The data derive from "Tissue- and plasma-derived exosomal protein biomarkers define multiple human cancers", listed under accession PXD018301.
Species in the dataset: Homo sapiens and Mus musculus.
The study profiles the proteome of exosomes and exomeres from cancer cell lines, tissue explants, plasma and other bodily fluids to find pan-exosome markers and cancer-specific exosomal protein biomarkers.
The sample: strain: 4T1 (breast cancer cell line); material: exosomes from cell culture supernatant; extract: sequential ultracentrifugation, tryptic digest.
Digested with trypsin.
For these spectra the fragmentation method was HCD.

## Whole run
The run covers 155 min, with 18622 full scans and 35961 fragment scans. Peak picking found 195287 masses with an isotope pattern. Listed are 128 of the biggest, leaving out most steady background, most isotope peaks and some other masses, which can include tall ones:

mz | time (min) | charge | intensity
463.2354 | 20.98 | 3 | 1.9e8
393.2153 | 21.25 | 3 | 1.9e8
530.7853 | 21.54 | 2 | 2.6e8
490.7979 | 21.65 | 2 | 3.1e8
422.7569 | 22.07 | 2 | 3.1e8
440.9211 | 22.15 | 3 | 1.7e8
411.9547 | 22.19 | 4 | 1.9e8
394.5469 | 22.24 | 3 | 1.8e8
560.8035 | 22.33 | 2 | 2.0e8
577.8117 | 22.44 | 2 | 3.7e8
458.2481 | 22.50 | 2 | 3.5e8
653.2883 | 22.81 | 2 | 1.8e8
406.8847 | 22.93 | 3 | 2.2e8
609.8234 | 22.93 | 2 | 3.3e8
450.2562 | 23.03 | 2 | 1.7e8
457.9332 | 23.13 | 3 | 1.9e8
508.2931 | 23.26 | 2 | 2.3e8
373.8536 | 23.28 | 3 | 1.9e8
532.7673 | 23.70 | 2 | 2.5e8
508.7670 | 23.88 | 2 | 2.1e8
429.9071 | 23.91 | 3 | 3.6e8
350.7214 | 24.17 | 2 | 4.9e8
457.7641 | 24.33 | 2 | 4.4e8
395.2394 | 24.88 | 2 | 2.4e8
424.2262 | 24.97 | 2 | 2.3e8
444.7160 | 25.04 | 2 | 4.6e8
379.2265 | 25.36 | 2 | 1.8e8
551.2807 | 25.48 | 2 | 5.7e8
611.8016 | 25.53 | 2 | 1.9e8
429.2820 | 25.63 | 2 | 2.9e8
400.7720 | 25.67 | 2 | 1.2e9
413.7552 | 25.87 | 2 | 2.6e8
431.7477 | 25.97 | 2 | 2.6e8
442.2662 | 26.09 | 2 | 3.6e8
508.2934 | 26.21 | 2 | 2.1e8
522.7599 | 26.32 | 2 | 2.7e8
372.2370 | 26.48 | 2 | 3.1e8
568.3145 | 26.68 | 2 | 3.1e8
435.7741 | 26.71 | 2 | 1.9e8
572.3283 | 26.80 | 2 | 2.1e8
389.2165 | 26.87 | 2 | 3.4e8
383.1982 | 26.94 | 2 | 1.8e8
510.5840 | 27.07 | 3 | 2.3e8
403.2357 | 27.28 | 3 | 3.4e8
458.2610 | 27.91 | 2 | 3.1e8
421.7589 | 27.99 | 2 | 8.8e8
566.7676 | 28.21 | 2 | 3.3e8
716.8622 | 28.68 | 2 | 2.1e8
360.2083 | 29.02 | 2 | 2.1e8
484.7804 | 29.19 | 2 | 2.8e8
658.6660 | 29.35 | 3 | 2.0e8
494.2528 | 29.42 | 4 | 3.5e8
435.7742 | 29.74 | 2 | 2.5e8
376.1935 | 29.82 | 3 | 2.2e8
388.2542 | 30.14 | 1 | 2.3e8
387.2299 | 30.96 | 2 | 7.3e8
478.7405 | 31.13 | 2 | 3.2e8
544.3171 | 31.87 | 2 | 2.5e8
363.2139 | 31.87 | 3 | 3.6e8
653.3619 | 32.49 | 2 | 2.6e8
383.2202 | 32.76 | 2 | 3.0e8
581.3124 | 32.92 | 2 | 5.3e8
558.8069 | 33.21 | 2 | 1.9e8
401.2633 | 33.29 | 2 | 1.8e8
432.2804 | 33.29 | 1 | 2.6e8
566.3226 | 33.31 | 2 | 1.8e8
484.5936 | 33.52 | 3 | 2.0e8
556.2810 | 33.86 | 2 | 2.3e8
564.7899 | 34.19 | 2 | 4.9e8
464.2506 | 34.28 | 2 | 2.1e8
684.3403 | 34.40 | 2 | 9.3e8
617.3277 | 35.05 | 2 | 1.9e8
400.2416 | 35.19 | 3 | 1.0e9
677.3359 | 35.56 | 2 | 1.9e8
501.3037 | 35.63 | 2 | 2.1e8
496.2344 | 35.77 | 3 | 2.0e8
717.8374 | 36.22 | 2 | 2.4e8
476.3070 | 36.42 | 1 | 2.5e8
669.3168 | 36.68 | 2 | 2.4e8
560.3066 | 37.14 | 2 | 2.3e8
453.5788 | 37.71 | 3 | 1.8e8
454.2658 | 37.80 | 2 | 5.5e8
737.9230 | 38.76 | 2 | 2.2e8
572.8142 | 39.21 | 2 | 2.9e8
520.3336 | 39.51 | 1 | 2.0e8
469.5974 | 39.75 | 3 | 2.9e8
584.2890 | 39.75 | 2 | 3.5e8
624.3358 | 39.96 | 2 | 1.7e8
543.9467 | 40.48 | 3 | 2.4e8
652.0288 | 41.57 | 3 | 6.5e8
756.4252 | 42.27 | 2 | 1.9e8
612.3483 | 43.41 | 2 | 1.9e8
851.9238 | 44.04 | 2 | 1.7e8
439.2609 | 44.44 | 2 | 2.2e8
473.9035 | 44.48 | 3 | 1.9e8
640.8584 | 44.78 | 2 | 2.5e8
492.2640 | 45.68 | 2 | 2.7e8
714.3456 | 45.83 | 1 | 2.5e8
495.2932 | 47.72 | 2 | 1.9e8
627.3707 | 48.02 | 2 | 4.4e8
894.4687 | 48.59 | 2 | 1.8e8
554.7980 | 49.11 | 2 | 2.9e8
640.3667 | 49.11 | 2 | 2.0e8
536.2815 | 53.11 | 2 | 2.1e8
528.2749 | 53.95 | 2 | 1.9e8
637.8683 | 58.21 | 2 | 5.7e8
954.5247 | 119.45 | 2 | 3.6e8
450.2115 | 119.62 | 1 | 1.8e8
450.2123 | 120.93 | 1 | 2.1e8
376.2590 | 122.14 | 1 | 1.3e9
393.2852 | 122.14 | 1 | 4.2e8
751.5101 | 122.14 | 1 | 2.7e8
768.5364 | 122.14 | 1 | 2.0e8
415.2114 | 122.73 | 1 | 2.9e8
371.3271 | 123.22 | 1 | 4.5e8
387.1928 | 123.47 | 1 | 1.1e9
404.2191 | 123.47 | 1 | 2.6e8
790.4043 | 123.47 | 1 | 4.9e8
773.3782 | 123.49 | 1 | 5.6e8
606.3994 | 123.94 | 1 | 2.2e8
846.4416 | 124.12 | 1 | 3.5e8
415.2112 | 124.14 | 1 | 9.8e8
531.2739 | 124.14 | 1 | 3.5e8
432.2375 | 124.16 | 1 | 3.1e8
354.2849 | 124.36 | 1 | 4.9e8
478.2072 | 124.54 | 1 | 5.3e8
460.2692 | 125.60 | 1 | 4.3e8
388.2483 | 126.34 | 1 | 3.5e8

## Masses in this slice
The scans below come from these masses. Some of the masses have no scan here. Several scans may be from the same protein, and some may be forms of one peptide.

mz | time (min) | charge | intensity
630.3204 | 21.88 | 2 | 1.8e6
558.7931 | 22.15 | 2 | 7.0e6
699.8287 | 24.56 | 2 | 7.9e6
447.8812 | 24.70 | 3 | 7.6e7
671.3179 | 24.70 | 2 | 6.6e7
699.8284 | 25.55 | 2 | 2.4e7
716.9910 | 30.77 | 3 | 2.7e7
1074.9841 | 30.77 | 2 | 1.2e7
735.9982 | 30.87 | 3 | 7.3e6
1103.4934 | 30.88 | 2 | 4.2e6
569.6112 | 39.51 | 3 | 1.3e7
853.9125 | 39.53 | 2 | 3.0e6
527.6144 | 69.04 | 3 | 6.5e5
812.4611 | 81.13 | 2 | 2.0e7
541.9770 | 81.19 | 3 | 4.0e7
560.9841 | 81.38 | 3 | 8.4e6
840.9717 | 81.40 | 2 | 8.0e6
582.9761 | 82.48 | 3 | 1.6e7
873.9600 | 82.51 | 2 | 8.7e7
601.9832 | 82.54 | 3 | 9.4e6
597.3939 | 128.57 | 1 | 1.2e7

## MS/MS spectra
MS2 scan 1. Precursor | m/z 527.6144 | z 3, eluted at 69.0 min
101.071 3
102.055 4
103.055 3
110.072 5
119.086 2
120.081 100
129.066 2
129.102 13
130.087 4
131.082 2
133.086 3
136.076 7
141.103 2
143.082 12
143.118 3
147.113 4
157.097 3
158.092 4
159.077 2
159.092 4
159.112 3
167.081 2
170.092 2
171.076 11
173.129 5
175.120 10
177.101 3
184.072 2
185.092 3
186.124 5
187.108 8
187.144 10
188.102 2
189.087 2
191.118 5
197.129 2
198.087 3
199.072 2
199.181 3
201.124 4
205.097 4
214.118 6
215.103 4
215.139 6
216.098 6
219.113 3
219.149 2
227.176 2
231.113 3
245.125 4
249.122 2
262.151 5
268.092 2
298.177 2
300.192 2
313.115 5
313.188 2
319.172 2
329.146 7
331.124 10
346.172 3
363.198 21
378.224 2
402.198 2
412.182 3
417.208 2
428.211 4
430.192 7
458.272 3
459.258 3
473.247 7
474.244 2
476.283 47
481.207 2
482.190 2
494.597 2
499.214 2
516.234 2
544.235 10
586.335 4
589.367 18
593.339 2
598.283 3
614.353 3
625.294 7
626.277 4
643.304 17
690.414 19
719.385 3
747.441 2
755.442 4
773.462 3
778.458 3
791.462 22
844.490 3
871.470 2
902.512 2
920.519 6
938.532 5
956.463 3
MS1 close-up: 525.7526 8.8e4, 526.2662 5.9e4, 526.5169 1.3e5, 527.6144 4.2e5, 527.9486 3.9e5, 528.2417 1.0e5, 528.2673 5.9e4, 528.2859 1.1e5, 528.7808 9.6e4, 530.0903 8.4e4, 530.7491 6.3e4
Assignments: 175.120 is y1 +R, 262.151 is y2 +S, 363.198 is y3 +T, 476.283 is y4 +L, 589.367 is y5 +I, 690.414 is y6 +T, 791.462 is y7 +T, 938.532 is y8 +F, 216.098 is b2 +[Carbamidomethyl]-GT, 331.124 is b3 +D, 430.192 is b4 +V, 544.235 is b5 +N, 643.304 is b6 +V, 158.092 is y1-NH3, 245.125 is y2-NH3, 346.172 is y3-NH3, 458.272 is y4-H2O, 459.258 is y4-NH3, 920.519 is y8-H2O, 198.087 is b2-H2O, 313.115 is b3-H2O, 412.182 is b4-H2O, 625.294 is b6-H2O, 626.277 is b6-NH3, 188.102 is a2, 402.198 is a4, 171.076 is int TS-H2O, 186.124 is int VN-CO, 187.108 is int DV-CO, 187.144 is int TI-CO, 189.087 is int TS, 197.129 is int TI-H2O, 199.181 is int IL-CO, 214.118 is int VN, 215.103 is int DV, 215.139 is int TI, 227.176 is int IL, 231.113 is int FT-H2O, 249.122 is int FT, 313.188 is int VNV, 329.146 is int DVN, 428.211 is int DVNV, 120.081 is immonium F
Proposed sequence: [Carbamidomethyl]-GTDVNVFTTILTSR [favoured]
Protein: Annexin A1 (Anxa1, P10107), if the peptide is right

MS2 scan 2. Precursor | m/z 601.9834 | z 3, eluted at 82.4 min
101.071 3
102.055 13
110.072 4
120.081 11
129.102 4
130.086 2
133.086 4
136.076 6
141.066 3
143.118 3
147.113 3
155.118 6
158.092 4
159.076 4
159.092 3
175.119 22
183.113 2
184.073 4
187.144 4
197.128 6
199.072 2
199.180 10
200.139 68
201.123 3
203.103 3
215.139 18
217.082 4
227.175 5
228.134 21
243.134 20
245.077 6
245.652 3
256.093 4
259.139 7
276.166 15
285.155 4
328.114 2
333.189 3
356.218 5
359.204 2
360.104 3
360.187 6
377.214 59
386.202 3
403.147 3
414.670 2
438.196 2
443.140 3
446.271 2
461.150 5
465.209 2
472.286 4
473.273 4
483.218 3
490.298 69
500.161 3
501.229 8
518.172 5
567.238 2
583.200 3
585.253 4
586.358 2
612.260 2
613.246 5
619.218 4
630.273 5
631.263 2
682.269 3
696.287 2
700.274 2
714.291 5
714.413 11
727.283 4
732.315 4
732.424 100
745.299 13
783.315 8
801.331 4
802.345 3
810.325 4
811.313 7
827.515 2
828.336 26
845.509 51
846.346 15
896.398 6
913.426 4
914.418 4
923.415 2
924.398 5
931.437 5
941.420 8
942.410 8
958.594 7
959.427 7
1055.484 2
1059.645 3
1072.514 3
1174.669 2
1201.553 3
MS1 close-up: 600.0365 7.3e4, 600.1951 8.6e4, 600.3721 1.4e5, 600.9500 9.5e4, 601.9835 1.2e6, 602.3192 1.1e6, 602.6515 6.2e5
Assignments: 175.119 is y1 +R, 276.166 is y2 +T, 377.214 is y3 +T, 490.298 is y4 +L, 245.652 is y4^2+, 732.424 is y6 +EI, 845.509 is y7 +I, 958.594 is y8 +L, 1059.645 is y9 +T, 1174.669 is y10 +D, 228.134 is b2 +[Carbamidomethyl]-GL, 285.155 is b3 +G, 386.202 is b4 +T, 501.229 is b5 +D, 630.273 is b6 +E, 745.299 is b7 +D, 846.346 is b8 +T, 959.427 is b9 +L, 1072.514 is b10 +I, 1201.553 is b11 +E, 158.092 is y1-NH3, 259.139 is y2-NH3, 359.204 is y3-H2O, 360.187 is y3-NH3, 472.286 is y4-H2O, 473.273 is y4-NH3, 586.358 is y5-NH3, 714.413 is y6-H2O, 483.218 is b5-H2O, 612.260 is b6-H2O, 727.283 is b7-H2O, 828.336 is b8-H2O, 941.420 is b9-H2O, 200.139 is a2, 931.437 is a9, 141.066 is int GT-H2O, 159.076 is int GT, 187.144 is int TL-CO, 197.128 is int TL-H2O, 199.072 is int TD-H2O, 199.180 is int LI-CO, 203.103 is int TT, 215.139 is int TL, 217.082 is int TD, 227.175 is int LI, 243.134 is int IE, 245.077 is int DE, 356.218 is int LIE, 360.104 is int DED, 403.147 is int GTDE, 461.150 is int TDED, 102.055 is immonium E
Proposed sequence: [Carbamidomethyl]-GLGTDEDTLIEILTTR [favoured]
Protein: Annexin A1 (Anxa1, P10107), if the peptide is right

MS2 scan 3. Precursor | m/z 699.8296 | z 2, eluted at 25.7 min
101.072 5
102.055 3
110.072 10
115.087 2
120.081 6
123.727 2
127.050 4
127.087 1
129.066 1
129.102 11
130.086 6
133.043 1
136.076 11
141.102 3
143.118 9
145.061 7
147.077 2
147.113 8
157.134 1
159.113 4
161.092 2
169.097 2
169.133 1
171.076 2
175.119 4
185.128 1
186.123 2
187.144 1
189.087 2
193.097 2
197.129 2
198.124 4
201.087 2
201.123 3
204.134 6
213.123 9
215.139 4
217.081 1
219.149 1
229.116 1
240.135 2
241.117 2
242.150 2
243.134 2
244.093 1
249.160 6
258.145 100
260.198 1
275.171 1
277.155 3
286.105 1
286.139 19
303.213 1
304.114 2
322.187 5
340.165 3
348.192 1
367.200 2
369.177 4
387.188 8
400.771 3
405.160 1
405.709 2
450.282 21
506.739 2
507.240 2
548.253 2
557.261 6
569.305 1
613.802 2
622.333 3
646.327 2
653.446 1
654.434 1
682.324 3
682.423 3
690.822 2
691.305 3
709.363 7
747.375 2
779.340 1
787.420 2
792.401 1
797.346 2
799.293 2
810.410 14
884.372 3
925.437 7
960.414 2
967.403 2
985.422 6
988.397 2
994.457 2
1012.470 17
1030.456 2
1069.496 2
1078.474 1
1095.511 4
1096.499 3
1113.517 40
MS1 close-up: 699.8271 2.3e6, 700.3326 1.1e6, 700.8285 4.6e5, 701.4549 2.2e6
Assignments: 147.113 is y1 +K, 303.213 is y2 +R, 450.282 is y3 +F, 622.333 is y5 +GD, 709.363 is y6 +S, 810.410 is y7 +T, 405.709 is y7^2+, 925.437 is y8 +D, 1012.470 is y9 +S, 506.739 is y9^2+, 1113.517 is y10 +T, 557.261 is y10^2+, 613.802 is y11^2+ +I, 286.139 is b2 +D[Carbamidomethyl]I, 387.188 is b3 +T, 129.102 is y1-H2O, 130.086 is y1-NH3, 792.401 is y7-H2O, 994.457 is y9-H2O, 1095.511 is y10-H2O, 1096.499 is y10-NH3, 548.253 is y10-H2O^2+, 369.177 is b3-H2O, 145.061 is a1, 258.145 is a2, 690.822 is prec-H2O^2+, 161.092 is int TS-CO, 171.076 is int TS-H2O, 187.144 is int IT-CO, 189.087 is int TS, 197.129 is int IT-H2O, 215.139 is int IT, 217.081 is int DT, 286.105 is int TSD-H2O, 304.114 is int TSD, 405.160 is int TSDT, 120.081 is immonium F, 507.240 is y9^2+ 13C
Proposed sequence: D[Carbamidomethyl]ITSDTSGDFRK [uncertain] or [Carbamidomethyl]-DITSDTSGDFRK [uncertain]
Protein: Annexin A1 (Anxa1, P10107)

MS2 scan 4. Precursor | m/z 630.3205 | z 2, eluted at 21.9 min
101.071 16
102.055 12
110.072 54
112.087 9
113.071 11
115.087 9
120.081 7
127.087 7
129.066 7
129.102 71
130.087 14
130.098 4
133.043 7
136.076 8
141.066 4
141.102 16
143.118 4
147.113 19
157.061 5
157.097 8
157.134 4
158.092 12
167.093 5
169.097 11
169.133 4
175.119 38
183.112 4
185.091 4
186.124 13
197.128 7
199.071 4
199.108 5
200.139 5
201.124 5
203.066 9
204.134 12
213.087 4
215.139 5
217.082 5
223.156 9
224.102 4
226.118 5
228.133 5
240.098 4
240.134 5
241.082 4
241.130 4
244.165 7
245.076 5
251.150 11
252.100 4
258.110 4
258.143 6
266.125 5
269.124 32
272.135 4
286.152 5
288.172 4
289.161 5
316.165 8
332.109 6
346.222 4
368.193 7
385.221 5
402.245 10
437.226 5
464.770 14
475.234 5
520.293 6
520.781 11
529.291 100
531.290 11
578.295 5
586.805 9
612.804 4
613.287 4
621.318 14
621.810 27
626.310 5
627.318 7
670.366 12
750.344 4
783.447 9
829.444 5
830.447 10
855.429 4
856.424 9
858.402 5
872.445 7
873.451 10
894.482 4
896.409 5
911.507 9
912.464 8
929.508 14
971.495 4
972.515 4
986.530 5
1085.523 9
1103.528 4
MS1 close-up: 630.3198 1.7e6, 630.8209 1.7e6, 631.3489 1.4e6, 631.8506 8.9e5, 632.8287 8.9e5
Assignments: 175.119 is y1 +R, 289.161 is y2 +N, 402.245 is y3 +I, 531.290 is y4 +E, 464.770 is y7^2+ +QIR, 529.291 is y8^2+ +E, 586.805 is y9^2+ +N[Deamidated], 203.066 is b2 +SN[Deamidated], 332.109 is b3 +E, 858.402 is b7, 1085.523 is b9 +IN, 158.092 is y1-NH3, 272.135 is y2-NH3, 385.221 is y3-NH3, 670.366 is y5-NH3, 783.447 is y6-NH3, 911.507 is y7-NH3, 520.781 is y8-NH3^2+, 578.295 is y9-NH3^2+, 621.318 is prec-H2O^2+, 621.810 is prec-NH3^2+, 101.071 is immonium Q, 102.055 is immonium E, 112.087 is immonium R-NH3
Proposed sequence: SN[Deamidated]EQIREINR [secure]
Protein: Annexin A1 (Anxa1, P10107)

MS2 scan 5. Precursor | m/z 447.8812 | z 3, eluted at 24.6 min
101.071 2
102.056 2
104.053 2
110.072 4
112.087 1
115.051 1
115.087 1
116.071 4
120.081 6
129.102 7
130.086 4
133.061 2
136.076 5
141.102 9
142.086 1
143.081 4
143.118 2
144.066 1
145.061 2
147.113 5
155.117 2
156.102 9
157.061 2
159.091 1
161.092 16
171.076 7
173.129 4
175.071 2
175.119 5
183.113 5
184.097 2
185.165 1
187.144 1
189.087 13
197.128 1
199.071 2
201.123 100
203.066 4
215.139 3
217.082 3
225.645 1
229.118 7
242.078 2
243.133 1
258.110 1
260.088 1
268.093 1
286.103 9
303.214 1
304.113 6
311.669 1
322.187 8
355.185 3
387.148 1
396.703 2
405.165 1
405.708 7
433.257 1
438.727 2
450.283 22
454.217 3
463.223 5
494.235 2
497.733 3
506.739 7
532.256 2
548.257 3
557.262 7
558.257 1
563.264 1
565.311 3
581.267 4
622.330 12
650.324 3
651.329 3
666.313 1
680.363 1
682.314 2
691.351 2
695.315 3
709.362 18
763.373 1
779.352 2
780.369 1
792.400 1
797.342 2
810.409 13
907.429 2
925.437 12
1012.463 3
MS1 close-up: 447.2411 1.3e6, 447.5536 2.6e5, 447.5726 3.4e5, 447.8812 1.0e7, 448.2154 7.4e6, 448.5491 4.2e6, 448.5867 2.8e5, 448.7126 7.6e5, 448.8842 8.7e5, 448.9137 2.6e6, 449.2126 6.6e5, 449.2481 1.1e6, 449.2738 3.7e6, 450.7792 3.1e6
Assignments: 147.113 is y1 +K, 303.214 is y2 +R, 450.283 is y3 +F, 225.645 is y3^2+, 565.311 is y4 +D, 622.330 is y5 +G, 311.669 is y5^2+, 709.362 is y6 +S, 355.185 is y6^2+, 810.409 is y7 +T, 405.708 is y7^2+, 925.437 is y8 +D, 463.223 is y8^2+, 1012.463 is y9 +S, 506.739 is y9^2+, 557.262 is y10^2+ +T, 229.118 is b2 +DI, 129.102 is y1-H2O, 130.086 is y1-NH3, 433.257 is y3-NH3, 691.351 is y6-H2O, 792.400 is y7-H2O, 396.703 is y7-H2O^2+, 907.429 is y8-H2O, 454.217 is y8-H2O^2+, 497.733 is y9-H2O^2+, 548.257 is y10-H2O^2+, 201.123 is a2, 145.061 is int SG, 161.092 is int TS-CO, 171.076 is int TS-H2O, 175.071 is int SD-CO, 187.144 is int IT-CO, 189.087 is int TS, 197.128 is int IT-H2O, 199.071 is int DT-H2O, 203.066 is int SD, 215.139 is int IT, 217.082 is int DT, 242.078 is int SGD-H2O, 260.088 is int SGD, 286.103 is int TSD-H2O, 304.113 is int TSD, 405.165 is int TSDT, 112.087 is immonium R-NH3, 120.081 is immonium F
Proposed sequence: DITSDTSGDFRK [secure]
Protein: Annexin A1 (Anxa1, P10107)

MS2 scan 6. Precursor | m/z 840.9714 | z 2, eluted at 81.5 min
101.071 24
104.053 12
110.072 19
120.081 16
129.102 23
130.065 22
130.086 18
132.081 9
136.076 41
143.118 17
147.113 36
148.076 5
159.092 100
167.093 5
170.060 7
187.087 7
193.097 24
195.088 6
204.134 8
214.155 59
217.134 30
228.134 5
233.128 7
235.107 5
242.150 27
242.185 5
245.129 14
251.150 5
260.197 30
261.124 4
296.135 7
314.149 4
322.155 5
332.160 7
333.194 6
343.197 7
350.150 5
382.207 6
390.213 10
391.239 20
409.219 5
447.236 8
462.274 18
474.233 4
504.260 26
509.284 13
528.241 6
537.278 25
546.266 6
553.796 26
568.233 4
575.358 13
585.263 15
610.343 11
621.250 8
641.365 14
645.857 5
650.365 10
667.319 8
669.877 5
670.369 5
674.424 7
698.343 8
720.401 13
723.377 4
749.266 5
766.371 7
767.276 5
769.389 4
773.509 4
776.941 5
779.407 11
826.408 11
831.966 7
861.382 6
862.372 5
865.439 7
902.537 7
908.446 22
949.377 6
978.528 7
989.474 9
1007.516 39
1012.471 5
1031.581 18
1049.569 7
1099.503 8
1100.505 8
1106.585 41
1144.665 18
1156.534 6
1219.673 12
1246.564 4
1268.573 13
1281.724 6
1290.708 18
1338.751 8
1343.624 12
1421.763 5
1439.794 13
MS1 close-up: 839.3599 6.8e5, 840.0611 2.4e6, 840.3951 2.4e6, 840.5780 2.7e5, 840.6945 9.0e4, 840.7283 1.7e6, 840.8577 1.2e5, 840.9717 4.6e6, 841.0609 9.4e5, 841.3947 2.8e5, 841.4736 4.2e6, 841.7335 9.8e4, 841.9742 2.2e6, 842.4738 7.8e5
Assignments: 147.113 is y1 +K, 260.197 is y2 +L, 391.239 is y3 +M, 462.274 is y4 +A, 575.358 is y5 +L, 674.424 is y6 +V, 902.537 is y8 +EV, 1031.581 is y9 +E, 1144.665 is y10 +L, 1281.724 is y11 +H, 641.365 is y11^2+, 1338.751 is y12 +G, 669.877 is y12^2+, 1439.794 is y13 +T, 720.401 is y13^2+, 776.941 is y14^2+ +L, 242.150 is b2 +[Carbamidomethyl]-AL, 343.197 is b3 +T, 537.278 is b5 +GH, 650.365 is b6 +L, 779.407 is b7 +E, 908.446 is b8 +E, 1007.516 is b9 +V, 504.260 is b9^2+, 1106.585 is b10 +V, 553.796 is b10^2+, 1219.673 is b11 +L, 610.343 is b11^2+, 1290.708 is b12 +A, 645.857 is b12^2+, 129.102 is y1-H2O, 130.086 is y1-NH3, 242.185 is y2-H2O, 382.207 is b4-H2O, 101.071 is a1, 214.155 is a2, 509.284 is a5, 831.966 is prec-H2O^2+, 167.093 is int GH-CO, 195.088 is int GH, 251.150 is int HL, 296.135 is int TGH, 409.219 is int LTGH, 104.053 is immonium M, 110.072 is immonium H
Proposed sequence: [Carbamidomethyl]-ALTGHLEEVVLAMLK [favoured]
Protein: Annexin A1 (Anxa1, P10107), if the peptide is right

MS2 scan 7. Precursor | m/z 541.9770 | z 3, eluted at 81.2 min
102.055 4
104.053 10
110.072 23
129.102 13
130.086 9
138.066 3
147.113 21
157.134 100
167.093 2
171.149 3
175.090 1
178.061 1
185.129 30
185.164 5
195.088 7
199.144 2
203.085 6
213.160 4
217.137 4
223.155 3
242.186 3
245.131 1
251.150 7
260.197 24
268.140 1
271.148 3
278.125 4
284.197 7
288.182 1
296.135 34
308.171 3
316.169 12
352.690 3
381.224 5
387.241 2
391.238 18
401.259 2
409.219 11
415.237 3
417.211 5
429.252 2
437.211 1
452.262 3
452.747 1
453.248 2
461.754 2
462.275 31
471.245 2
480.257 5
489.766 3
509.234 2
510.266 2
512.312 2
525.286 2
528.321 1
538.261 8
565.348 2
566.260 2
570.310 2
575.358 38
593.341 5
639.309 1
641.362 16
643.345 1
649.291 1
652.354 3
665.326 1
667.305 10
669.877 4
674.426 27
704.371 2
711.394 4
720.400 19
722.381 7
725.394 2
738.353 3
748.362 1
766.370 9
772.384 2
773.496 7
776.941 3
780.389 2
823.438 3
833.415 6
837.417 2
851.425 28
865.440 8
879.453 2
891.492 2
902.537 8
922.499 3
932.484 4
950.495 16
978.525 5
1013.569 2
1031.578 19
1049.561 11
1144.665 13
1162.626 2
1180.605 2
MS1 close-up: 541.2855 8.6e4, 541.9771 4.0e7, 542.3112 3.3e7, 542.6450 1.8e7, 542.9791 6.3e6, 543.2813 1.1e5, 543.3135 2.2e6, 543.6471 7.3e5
Assignments: 147.113 is y1 +K, 260.197 is y2 +L, 391.238 is y3 +M, 462.275 is y4 +A, 575.358 is y5 +L, 288.182 is y5^2+, 674.426 is y6 +V, 773.496 is y7 +V, 902.537 is y8 +E, 1031.578 is y9 +E, 1144.665 is y10 +L, 641.362 is y11^2+ +H, 669.877 is y12^2+ +G, 720.400 is y13^2+ +T, 776.941 is y14^2+ +L, 185.129 is b2 +AL, 480.257 is b5 +TGH, 593.341 is b6 +L, 722.381 is b7 +E, 851.425 is b8 +E, 950.495 is b9 +V, 1049.561 is b10 +V, 525.286 is b10^2+, 129.102 is y1-H2O, 130.086 is y1-NH3, 242.186 is y2-H2O, 1013.569 is y9-H2O, 711.394 is y13-H2O^2+, 704.371 is b7-H2O, 352.690 is b7-H2O^2+, 833.415 is b8-H2O, 417.211 is b8-H2O^2+, 932.484 is b9-H2O, 157.134 is a2, 452.262 is a5, 565.348 is a6, 922.499 is a9, 167.093 is int GH-CO, 171.149 is int VV-CO, 175.090 is int AM-CO, 185.164 is int VL-CO, 195.088 is int GH, 199.144 is int VV, 203.085 is int AM, 213.160 is int VL, 217.137 is int ML-CO, 223.155 is int HL-CO, 245.131 is int ML, 251.150 is int HL, 278.125 is int TGH-H2O, 284.197 is int VLA, 296.135 is int TGH, 308.171 is int GHL, 316.169 is int LAM, 409.219 is int LTGH, 415.237 is int VLAM, 429.252 is int LAML, 437.211 is int GHLE, 471.245 is int LEEV, 509.234 is int HLEE, 102.055 is immonium E, 104.053 is immonium M, 110.072 is immonium H
Proposed sequence: ALTGHLEEVVLAMLK [secure]
Protein: Annexin A1 (Anxa1, P10107)

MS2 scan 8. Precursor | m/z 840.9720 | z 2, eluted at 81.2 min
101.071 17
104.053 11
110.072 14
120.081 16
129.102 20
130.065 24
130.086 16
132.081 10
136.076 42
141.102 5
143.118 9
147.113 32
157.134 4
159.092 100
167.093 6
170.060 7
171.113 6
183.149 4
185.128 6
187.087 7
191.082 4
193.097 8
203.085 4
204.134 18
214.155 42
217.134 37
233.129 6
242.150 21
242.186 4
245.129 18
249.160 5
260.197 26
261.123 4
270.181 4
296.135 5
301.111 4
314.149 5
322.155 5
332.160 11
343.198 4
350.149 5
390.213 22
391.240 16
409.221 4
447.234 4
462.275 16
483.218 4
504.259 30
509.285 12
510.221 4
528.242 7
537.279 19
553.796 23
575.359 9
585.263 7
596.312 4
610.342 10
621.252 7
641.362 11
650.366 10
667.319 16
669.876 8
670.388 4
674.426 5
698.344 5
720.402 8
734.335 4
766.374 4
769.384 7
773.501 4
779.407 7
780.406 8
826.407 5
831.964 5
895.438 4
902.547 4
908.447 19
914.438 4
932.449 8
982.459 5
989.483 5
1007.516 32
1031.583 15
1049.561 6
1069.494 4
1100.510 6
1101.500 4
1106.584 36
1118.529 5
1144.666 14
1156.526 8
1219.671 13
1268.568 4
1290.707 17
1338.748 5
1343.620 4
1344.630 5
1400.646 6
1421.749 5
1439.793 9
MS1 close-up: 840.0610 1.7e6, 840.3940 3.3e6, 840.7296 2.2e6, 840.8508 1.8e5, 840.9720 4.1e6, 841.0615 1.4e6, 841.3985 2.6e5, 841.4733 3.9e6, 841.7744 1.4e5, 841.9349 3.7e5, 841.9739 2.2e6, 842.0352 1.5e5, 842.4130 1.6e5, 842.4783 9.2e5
Against scan 7, the neutral mass is about 57.02 Da heavier. Recurring here: scan 7's y6, y7, y8, y9, y10, y11^2+, y12^2+ and y13^2+. Moved by the same mass: scan 7's b2 to 242.150, b5 to 537.279, b6 to 650.366, b7 to 779.407, b8 to 908.447.
Assignments: 147.113 is y1 +K, 260.197 is y2 +L, 391.240 is y3 +M, 462.275 is y4 +A, 575.359 is y5 +L, 674.426 is y6 +V, 773.501 is y7 +V, 902.547 is y8 +E, 1031.583 is y9 +E, 1144.666 is y10 +L, 641.362 is y11^2+ +H, 1338.748 is y12 +G, 669.876 is y12^2+, 1439.793 is y13 +T, 720.402 is y13^2+, 242.150 is b2 +[Carbamidomethyl]-AL, 343.198 is b3 +T, 537.279 is b5 +GH, 650.366 is b6 +L, 779.407 is b7 +E, 908.447 is b8 +E, 1007.516 is b9 +V, 504.259 is b9^2+, 1106.584 is b10 +V, 553.796 is b10^2+, 1219.671 is b11 +L, 610.342 is b11^2+, 1290.707 is b12 +A, 1421.749 is b13 +M, 129.102 is y1-H2O, 130.086 is y1-NH3, 242.186 is y2-H2O, 101.071 is a1, 214.155 is a2, 509.285 is a5, 831.964 is prec-H2O^2+, 157.134 is int LA-CO, 185.128 is int LA, 203.085 is int AM, 296.135 is int TGH, 409.221 is int LTGH, 104.053 is immonium M, 110.072 is immonium H
Proposed sequence: [Carbamidomethyl]-ALTGHLEEVVLAMLK [uncertain]
Protein: Annexin A1 (Anxa1, P10107), if the peptide is right

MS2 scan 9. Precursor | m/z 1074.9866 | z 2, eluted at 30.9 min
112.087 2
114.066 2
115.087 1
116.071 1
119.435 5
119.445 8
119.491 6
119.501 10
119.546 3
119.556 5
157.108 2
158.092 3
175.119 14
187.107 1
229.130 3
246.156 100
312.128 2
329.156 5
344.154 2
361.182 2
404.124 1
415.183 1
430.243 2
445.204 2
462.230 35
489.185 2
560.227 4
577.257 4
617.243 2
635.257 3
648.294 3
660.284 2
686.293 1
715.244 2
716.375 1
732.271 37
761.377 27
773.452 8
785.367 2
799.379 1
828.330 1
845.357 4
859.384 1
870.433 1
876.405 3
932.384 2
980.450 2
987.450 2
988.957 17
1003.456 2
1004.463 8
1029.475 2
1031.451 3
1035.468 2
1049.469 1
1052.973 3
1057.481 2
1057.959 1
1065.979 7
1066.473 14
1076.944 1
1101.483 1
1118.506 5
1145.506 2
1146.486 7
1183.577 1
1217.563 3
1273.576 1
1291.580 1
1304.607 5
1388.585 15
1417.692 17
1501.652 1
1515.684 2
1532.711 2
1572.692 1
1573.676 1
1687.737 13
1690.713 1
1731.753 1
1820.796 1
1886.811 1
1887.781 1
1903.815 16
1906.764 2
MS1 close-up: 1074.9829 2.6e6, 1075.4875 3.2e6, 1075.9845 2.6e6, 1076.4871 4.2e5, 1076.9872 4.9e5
Assignments: 175.119 is y1 +R, 246.156 is y2 +A, 361.182 is y3 +D, 462.230 is y4 +T, 577.257 is y5 +D, 648.294 is y6 +A, 761.377 is y7 +L, 876.405 is y8 +D, 1004.463 is y9 +Q, 1118.506 is y10 +N, 1217.563 is y11 +V, 1304.607 is y12 +S, 1417.692 is y13 +L, 1532.711 is y14 +D, 1820.796 is y16 +C[Carbamidomethyl]Q, 988.957 is y17^2+ +R, 329.156 is b3 +GDR, 489.185 is b4 +C[Carbamidomethyl], 617.243 is b5 +Q, 732.271 is b6 +D, 845.357 is b7 +L, 932.384 is b8 +S, 1031.451 is b9 +V, 1145.506 is b10 +N, 1388.585 is b12 +QD, 1572.692 is b14 +LA, 1687.737 is b15 +D, 1903.815 is b17 +TD, 157.108 is y1-H2O, 158.092 is y1-NH3, 229.130 is y2-NH3, 344.154 is y3-NH3, 445.204 is y4-NH3, 560.227 is y5-NH3, 859.384 is y8-NH3, 1101.483 is y10-NH3, 1515.684 is y14-NH3, 980.450 is y17-NH3^2+, 312.128 is b3-NH3, 715.244 is b6-NH3, 828.330 is b7-NH3, 1003.456 is a9, 1065.979 is prec-H2O^2+, 1066.473 is prec-NH3^2+, 187.107 is int SV, 404.124 is int C[Carbamidomethyl]QD, 415.183 is int DLAD, 112.087 is immonium R-NH3
Proposed sequence: GDRC[Carbamidomethyl]QDLSVNQDLADTDAR [secure]
Protein: Annexin A1 (Anxa1, P10107)

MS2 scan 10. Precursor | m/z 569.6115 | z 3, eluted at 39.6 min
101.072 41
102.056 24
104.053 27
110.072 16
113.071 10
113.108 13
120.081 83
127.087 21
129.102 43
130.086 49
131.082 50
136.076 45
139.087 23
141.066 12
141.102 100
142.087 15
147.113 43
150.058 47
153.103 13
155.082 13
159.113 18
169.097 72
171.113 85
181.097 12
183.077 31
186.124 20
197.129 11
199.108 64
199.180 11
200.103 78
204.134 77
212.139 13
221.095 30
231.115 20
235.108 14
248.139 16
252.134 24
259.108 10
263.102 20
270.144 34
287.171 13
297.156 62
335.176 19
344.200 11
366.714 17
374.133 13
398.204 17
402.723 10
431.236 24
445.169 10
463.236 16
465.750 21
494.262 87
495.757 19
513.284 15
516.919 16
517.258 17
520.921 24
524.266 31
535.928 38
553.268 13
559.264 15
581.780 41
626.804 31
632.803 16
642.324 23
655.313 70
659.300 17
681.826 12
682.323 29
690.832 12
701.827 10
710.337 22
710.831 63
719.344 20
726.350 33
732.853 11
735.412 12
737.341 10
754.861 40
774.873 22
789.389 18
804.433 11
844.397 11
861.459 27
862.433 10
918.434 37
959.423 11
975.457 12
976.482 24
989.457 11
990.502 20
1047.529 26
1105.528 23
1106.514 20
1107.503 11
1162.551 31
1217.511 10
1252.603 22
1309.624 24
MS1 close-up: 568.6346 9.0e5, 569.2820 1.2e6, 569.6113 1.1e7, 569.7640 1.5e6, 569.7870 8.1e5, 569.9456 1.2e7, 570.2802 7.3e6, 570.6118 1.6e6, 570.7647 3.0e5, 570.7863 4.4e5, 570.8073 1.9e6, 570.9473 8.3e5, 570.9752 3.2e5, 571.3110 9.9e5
Assignments: 147.113 is y1 +K, 335.176 is y2 +M[Carbamidomethyl], 463.236 is y4 +GA, 366.714 is y6^2+ +LR, 861.459 is y7 +E, 431.236 is y7^2+, 976.482 is y8 +D, 1047.529 is y9 +A, 524.266 is y9^2+, 1162.551 is y10 +D, 581.780 is y10^2+, 1309.624 is y11 +F, 655.313 is y11^2+, 719.344 is y12^2+ +Q, 754.861 is y13^2+ +A, 535.928 is y14^3+ +P, 199.108 is b2 +TP, 270.144 is b3 +A, 398.204 is b4 +Q, 129.102 is y1-H2O, 130.086 is y1-NH3, 710.337 is y12-H2O^2+, 710.831 is y12-NH3^2+, 181.097 is b2-H2O, 252.134 is b3-H2O, 171.113 is a2, 297.156 is int PAQ, 101.072 is immonium Q, 102.056 is immonium E, 104.053 is immonium M, 120.081 is immonium F
Proposed sequence: TPAQFDADELRGAM[Carbamidomethyl]K [favoured]
Protein: Annexin A1 (Anxa1, P10107), if the peptide is right

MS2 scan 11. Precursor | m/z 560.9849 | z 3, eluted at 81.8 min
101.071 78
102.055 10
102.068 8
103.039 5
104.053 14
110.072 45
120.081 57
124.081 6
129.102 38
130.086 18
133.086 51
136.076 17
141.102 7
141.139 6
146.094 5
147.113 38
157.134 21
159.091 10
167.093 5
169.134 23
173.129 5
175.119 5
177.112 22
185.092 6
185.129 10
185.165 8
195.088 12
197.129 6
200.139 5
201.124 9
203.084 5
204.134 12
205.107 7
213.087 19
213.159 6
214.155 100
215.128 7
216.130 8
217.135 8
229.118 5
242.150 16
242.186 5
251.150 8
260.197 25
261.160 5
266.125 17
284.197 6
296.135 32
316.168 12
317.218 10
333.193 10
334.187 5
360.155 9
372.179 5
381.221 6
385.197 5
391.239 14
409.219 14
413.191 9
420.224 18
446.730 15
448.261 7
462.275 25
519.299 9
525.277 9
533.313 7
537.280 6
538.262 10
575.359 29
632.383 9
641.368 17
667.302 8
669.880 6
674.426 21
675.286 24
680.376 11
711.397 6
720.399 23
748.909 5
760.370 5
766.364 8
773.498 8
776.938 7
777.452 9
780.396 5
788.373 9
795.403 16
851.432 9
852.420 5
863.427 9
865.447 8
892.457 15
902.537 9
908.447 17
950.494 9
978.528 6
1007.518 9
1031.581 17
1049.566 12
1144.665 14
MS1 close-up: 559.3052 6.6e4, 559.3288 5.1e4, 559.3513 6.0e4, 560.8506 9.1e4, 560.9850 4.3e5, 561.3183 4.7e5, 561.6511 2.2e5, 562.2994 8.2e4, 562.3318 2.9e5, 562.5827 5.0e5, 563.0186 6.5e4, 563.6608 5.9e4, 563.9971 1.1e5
Against scan 7, this peptide measures about 57.02 Da heavier. Shared peaks include that scan's y7, y8, y9, y10, y11^2+, y12^2+, y13^2+ and y14^2+. Moved by the same mass: scan 7's b2 to 242.150, b5 to 537.280, b8 to 908.447, b9 to 1007.518.
Assignments: 147.113 is y1 +K, 260.197 is y2 +L, 391.239 is y3 +M, 462.275 is y4 +A, 575.359 is y5 +L, 674.426 is y6 +V, 773.498 is y7 +V, 902.537 is y8 +E, 1031.581 is y9 +E, 1144.665 is y10 +L, 641.368 is y11^2+ +H, 669.880 is y12^2+ +G, 720.399 is y13^2+ +T, 776.938 is y14^2+ +L, 242.150 is b2 +[Carbamidomethyl]-AL, 537.280 is b5 +TGH, 908.447 is b8 +LEE, 1007.518 is b9 +V, 129.102 is y1-H2O, 130.086 is y1-NH3, 242.186 is y2-H2O, 711.397 is y13-H2O^2+, 101.071 is a1, 214.155 is a2, 284.197 is int VLA, 296.135 is int TGH, 316.168 is int LAM, 372.179 is int LEE, 409.219 is int LTGH, 102.055 is immonium E, 104.053 is immonium M, 110.072 is immonium H
Proposed sequence: [Carbamidomethyl]-ALTGHLEEVVLAMLK [probable]
Protein: Annexin A1 (Anxa1, P10107)

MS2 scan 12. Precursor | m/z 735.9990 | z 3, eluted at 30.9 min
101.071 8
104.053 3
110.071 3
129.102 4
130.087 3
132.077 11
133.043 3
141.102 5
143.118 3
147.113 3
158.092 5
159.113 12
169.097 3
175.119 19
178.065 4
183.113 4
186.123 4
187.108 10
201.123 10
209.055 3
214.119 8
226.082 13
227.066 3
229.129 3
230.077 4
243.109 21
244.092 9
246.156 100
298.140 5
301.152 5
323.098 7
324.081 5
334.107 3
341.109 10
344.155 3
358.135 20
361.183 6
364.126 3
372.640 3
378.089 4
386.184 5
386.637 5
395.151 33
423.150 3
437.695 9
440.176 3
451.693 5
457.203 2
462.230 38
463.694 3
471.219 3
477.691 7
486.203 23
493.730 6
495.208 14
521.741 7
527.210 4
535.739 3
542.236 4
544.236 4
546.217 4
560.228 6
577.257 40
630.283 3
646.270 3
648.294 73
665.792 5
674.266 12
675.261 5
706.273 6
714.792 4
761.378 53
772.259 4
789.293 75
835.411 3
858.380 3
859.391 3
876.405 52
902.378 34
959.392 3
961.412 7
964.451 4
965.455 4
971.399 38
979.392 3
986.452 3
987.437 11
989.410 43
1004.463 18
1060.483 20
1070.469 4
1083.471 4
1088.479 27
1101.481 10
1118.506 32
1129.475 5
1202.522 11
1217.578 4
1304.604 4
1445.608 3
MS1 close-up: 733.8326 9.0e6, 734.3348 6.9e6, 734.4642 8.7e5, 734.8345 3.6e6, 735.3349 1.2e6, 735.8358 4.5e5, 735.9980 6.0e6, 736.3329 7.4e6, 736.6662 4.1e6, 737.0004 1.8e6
Compared with scan 9, the neutral mass is about 57.02 Da heavier. The peaks in common include scan 9's y5, y6, y7, y8, y9, y10, y11 and y12. Shifted by that mass: scan 9's b5 to 674.266, b6 to 789.293, b7 to 902.378, b8 to 989.410, b9 to 1088.479.
Assignments: 175.119 is y1 +R, 246.156 is y2 +A, 361.183 is y3 +D, 462.230 is y4 +T, 577.257 is y5 +D, 648.294 is y6 +A, 761.378 is y7 +L, 876.405 is y8 +D, 1004.463 is y9 +Q, 1118.506 is y10 +N, 1217.578 is y11 +V, 1304.604 is y12 +S, 230.077 is b2 +[Carbamidomethyl]-GD, 674.266 is b5 +RC[Carbamidomethyl]Q, 789.293 is b6 +D, 395.151 is b6^2+, 902.378 is b7 +L, 451.693 is b7^2+, 989.410 is b8 +S, 495.208 is b8^2+, 1088.479 is b9 +V, 1202.522 is b10 +N, 665.792 is b11^2+ +Q, 1445.608 is b12 +D, 158.092 is y1-NH3, 229.129 is y2-NH3, 344.155 is y3-NH3, 560.228 is y5-NH3, 630.283 is y6-H2O, 986.452 is y9-H2O, 987.437 is y9-NH3, 493.730 is y9-H2O^2+, 1101.481 is y10-NH3, 386.637 is b6-NH3^2+, 971.399 is b8-H2O, 486.203 is b8-H2O^2+, 1070.469 is b9-H2O, 535.739 is b9-H2O^2+, 714.792 is b12-NH3^2+, 646.270 is a5, 961.412 is a8, 1060.483 is a9, 159.113 is int SV-CO, 169.097 is int SV-H2O, 183.113 is int LS-H2O, 186.123 is int VN-CO, 187.108 is int SV, 201.123 is int LS, 214.119 is int VN, 243.109 is int NQ, 244.092 is int QD, 301.152 is int SVN, 358.135 is int NQD, 457.203 is int VNQD, 471.219 is int NQDL, 101.071 is immonium Q, 133.043 is immonium C(cam)
Proposed sequence: [Carbamidomethyl]-GDRC[Carbamidomethyl]QDLSVNQDLADTDAR [favoured] or GD[Carbamidomethyl]RC[Carbamidomethyl]QDLSVNQDLADTDAR [outside chance]
Protein: Annexin A1 (Anxa1, P10107), if the peptide is right

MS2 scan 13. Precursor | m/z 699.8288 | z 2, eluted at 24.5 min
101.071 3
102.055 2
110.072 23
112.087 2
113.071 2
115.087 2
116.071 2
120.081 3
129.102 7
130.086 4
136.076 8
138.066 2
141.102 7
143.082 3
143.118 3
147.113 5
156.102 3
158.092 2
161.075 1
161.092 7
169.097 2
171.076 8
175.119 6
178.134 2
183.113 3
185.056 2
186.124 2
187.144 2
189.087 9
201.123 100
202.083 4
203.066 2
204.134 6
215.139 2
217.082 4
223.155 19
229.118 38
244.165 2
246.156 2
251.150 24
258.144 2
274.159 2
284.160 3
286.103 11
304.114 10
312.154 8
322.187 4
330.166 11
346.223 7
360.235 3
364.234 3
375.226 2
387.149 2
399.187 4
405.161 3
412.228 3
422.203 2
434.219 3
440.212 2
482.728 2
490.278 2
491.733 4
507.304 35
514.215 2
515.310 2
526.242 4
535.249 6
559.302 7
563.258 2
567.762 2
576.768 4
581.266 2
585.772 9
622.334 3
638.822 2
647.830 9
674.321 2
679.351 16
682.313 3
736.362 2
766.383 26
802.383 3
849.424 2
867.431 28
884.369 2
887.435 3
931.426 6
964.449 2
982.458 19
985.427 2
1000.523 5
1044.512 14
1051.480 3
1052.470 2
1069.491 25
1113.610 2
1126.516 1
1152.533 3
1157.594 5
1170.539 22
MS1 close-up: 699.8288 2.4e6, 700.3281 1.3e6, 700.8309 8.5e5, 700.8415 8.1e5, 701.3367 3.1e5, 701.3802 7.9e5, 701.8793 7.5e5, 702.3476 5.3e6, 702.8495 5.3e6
Assignments: -
Proposed sequence: unassigned

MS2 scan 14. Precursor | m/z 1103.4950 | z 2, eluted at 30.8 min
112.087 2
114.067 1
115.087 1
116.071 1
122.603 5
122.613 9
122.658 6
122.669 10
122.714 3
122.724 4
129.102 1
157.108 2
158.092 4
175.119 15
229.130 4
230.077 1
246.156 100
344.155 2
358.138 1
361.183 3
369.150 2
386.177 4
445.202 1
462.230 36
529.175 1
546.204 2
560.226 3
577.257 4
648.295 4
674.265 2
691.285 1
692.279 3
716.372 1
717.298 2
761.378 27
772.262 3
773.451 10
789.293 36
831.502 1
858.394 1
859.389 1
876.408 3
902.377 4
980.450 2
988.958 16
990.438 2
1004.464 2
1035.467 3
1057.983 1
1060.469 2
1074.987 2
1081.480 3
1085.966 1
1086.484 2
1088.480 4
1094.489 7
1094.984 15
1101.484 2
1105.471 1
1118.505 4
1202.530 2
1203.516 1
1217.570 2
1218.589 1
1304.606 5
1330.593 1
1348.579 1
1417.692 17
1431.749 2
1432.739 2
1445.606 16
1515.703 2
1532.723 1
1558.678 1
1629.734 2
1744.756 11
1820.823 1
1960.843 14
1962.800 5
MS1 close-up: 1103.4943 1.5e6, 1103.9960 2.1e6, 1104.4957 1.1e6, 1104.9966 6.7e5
Relative to scan 9, the neutral mass is about 57.02 Da heavier. The peaks in common include scan 9's y9, y10, y11, y12, y13, y14, y16 and y17^2+. Shifted by that mass: scan 9's b3 to 386.177, b4 to 546.204, b5 to 674.265, b6 to 789.293, b7 to 902.377.
Assignments: 175.119 is y1 +R, 246.156 is y2 +A, 361.183 is y3 +D, 462.230 is y4 +T, 577.257 is y5 +D, 648.295 is y6 +A, 761.378 is y7 +L, 876.408 is y8 +D, 1004.464 is y9 +Q, 1118.505 is y10 +N, 1217.570 is y11 +V, 1304.606 is y12 +S, 1417.692 is y13 +L, 1532.723 is y14 +D, 1820.823 is y16 +C[Carbamidomethyl]Q, 988.958 is y17^2+ +R, 230.077 is b2 +[Carbamidomethyl]-GD, 386.177 is b3 +R, 546.204 is b4 +C[Carbamidomethyl], 674.265 is b5 +Q, 789.293 is b6 +D, 902.377 is b7 +L, 1088.480 is b9 +SV, 1202.530 is b10 +N, 1445.606 is b12 +QD, 1558.678 is b13 +L, 1629.734 is b14 +A, 1744.756 is b15 +D, 1960.843 is b17 +TD, 157.108 is y1-H2O, 158.092 is y1-NH3, 229.130 is y2-NH3, 344.155 is y3-NH3, 445.202 is y4-NH3, 560.226 is y5-NH3, 858.394 is y8-H2O, 1101.484 is y10-NH3, 1515.703 is y14-NH3, 980.450 is y17-NH3^2+, 369.150 is b3-NH3, 772.262 is b6-NH3, 1094.489 is prec-H2O^2+, 1094.984 is prec-NH3^2+, 358.138 is int NQD, 112.087 is immonium R-NH3
Proposed sequence: [Carbamidomethyl]-GDRC[Carbamidomethyl]QDLSVNQDLADTDAR [uncertain] or GD[Carbamidomethyl]RC[Carbamidomethyl]QDLSVNQDLADTDAR [outside chance]
Protein: Annexin A1 (Anxa1, P10107), if the peptide is right

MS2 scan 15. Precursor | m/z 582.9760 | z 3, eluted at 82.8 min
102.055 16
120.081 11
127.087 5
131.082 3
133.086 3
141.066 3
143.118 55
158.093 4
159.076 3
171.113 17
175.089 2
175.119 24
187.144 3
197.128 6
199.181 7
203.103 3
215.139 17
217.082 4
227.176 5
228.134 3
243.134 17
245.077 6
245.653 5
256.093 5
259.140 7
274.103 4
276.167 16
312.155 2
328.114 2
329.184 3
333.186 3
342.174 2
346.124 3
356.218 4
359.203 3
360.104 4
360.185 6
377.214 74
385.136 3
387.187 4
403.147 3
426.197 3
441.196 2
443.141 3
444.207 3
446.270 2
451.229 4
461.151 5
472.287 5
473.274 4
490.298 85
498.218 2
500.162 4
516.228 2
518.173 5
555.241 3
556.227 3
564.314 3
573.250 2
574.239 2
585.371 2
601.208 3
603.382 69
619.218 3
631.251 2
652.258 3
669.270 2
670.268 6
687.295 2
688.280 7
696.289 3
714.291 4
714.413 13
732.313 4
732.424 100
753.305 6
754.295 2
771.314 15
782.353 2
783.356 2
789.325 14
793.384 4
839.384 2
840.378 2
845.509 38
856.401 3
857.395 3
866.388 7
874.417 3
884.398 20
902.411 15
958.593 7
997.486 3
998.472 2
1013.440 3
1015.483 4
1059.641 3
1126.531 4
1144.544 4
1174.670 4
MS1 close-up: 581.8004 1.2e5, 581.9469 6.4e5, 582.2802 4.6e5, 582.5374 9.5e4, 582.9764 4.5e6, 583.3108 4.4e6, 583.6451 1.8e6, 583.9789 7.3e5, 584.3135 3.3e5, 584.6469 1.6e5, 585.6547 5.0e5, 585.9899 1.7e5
Assignments: 175.119 is y1 +R, 276.167 is y2 +T, 377.214 is y3 +T, 490.298 is y4 +L, 245.653 is y4^2+, 603.382 is y5 +I, 732.424 is y6 +E, 845.509 is y7 +I, 958.593 is y8 +L, 1059.641 is y9 +T, 1174.670 is y10 +D, 171.113 is b2 +GL, 228.134 is b3 +G, 329.184 is b4 +T, 444.207 is b5 +D, 573.250 is b6 +E, 688.280 is b7 +D, 789.325 is b8 +T, 902.411 is b9 +L, 1144.544 is b11 +IE, 158.093 is y1-NH3, 259.140 is y2-NH3, 359.203 is y3-H2O, 360.185 is y3-NH3, 472.287 is y4-H2O, 473.274 is y4-NH3, 585.371 is y5-H2O, 714.413 is y6-H2O, 426.197 is b5-H2O, 555.241 is b6-H2O, 670.268 is b7-H2O, 771.314 is b8-H2O, 884.398 is b9-H2O, 997.486 is b10-H2O, 1126.531 is b11-H2O, 143.118 is a2, 874.417 is a9, 131.082 is int GT-CO, 141.066 is int GT-H2O, 159.076 is int GT, 187.144 is int TL-CO, 197.128 is int TL-H2O, 199.181 is int LI-CO, 203.103 is int TT, 215.139 is int TL, 217.082 is int TD, 227.176 is int LI, 243.134 is int IE, 245.077 is int DE, 256.093 is int GTD-H2O, 274.103 is int GTD, 328.114 is int TDE-H2O, 346.124 is int TDE, 356.218 is int LIE, 360.104 is int DED, 387.187 is int LGTD, 403.147 is int GTDE, 461.151 is int TDED, 102.055 is immonium E
Proposed sequence: GLGTDEDTLIEILTTR [secure]
Protein: Annexin A1 (Anxa1, P10107)

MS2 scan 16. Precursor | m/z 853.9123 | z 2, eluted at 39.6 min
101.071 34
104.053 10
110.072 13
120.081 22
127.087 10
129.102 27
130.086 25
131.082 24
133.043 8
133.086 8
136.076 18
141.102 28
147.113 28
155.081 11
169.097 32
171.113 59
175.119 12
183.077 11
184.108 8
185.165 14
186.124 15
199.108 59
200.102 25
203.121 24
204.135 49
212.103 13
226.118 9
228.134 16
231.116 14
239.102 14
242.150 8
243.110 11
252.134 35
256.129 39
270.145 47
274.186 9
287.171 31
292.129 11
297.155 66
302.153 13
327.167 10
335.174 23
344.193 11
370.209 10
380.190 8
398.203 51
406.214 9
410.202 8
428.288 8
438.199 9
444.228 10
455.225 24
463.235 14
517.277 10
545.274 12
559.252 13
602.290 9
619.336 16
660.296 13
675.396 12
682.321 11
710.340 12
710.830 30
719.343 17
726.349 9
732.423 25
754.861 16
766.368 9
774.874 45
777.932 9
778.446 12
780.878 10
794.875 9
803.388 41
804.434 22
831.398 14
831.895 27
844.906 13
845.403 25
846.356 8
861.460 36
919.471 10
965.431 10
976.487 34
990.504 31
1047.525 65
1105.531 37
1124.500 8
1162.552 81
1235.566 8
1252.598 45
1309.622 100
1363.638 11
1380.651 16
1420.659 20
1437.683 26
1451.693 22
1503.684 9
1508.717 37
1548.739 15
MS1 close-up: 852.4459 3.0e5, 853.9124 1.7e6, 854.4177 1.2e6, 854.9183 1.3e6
Assignments: 147.113 is y1 +K, 335.174 is y2 +M[Carbamidomethyl], 406.214 is y3 +A, 463.235 is y4 +G, 619.336 is y5 +R, 732.423 is y6 +L, 861.460 is y7 +E, 976.487 is y8 +D, 1047.525 is y9 +A, 1162.552 is y10 +D, 1309.622 is y11 +F, 1437.683 is y12 +Q, 719.343 is y12^2+, 1508.717 is y13 +A, 754.861 is y13^2+, 803.388 is y14^2+ +P, 199.108 is b2 +TP, 270.145 is b3 +A, 398.203 is b4 +Q, 545.274 is b5 +F, 660.296 is b6 +D, 846.356 is b8 +AD, 129.102 is y1-H2O, 130.086 is y1-NH3, 1420.659 is y12-NH3, 710.340 is y12-H2O^2+, 710.830 is y12-NH3^2+, 794.875 is y14-NH3^2+, 252.134 is b3-H2O, 380.190 is b4-H2O, 171.113 is a2, 242.150 is a3, 370.209 is a4, 517.277 is a5, 844.906 is prec-H2O^2+, 845.403 is prec-NH3^2+, 141.102 is int PA-CO, 169.097 is int PA, 200.102 is int AQ, 297.155 is int PAQ, 444.228 is int PAQF, 559.252 is int PAQFD, 101.071 is immonium Q, 104.053 is immonium M, 120.081 is immonium F
Proposed sequence: TPAQFDADELRGAM[Carbamidomethyl]K [favoured] or TPAQFDADELRGAMK[Carbamidomethyl] [outside chance]
Protein: Annexin A1 (Anxa1, P10107), if the peptide is right

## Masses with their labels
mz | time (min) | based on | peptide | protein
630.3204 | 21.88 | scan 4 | SN[Deamidated]EQIREINR | Anxa1
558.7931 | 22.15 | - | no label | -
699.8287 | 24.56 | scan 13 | no label | -
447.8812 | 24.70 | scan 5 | DITSDTSGDFRK | Anxa1
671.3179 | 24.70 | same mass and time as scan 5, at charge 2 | DITSDTSGDFRK | Anxa1
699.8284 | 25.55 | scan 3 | D[Carbamidomethyl]ITSDTSGDFRK (site uncertain) | Anxa1
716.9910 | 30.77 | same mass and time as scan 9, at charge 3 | GDRC[Carbamidomethyl]QDLSVNQDLADTDAR | Anxa1
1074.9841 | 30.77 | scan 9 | GDRC[Carbamidomethyl]QDLSVNQDLADTDAR | Anxa1
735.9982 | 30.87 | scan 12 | [Carbamidomethyl]-GDRC[Carbamidomethyl]QDLSVNQDLADTDAR (uncertain) | Anxa1, if the peptide is right
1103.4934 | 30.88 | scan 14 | [Carbamidomethyl]-GDRC[Carbamidomethyl]QDLSVNQDLADTDAR (uncertain) | Anxa1, if the peptide is right
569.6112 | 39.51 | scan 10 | TPAQFDADELRGAM[Carbamidomethyl]K (uncertain) | Anxa1, if the peptide is right
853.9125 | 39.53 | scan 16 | TPAQFDADELRGAM[Carbamidomethyl]K (uncertain) | Anxa1, if the peptide is right
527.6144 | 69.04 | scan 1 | [Carbamidomethyl]-GTDVNVFTTILTSR (uncertain) | Anxa1, if the peptide is right
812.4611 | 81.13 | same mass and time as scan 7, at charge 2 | ALTGHLEEVVLAMLK | Anxa1
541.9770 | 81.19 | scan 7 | ALTGHLEEVVLAMLK | Anxa1
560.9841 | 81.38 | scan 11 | [Carbamidomethyl]-ALTGHLEEVVLAMLK | Anxa1
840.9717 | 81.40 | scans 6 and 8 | [Carbamidomethyl]-ALTGHLEEVVLAMLK (uncertain) | Anxa1, if the peptide is right
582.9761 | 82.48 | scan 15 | GLGTDEDTLIEILTTR | Anxa1
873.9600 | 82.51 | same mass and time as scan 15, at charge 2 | GLGTDEDTLIEILTTR | Anxa1
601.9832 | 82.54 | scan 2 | [Carbamidomethyl]-GLGTDEDTLIEILTTR (uncertain) | Anxa1, if the peptide is right
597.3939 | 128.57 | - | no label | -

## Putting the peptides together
- Scans 3, 4, 5, 7, 9, 11 and 15: 5 peptides of Annexin A1 (Anxa1, P10107). These scans cover residues 99-113, 129-154, 167-178 and 186-204 of its 346 residues. Scans 1, 2, 6, 8, 10, 12, 14 and 16 may belong here too.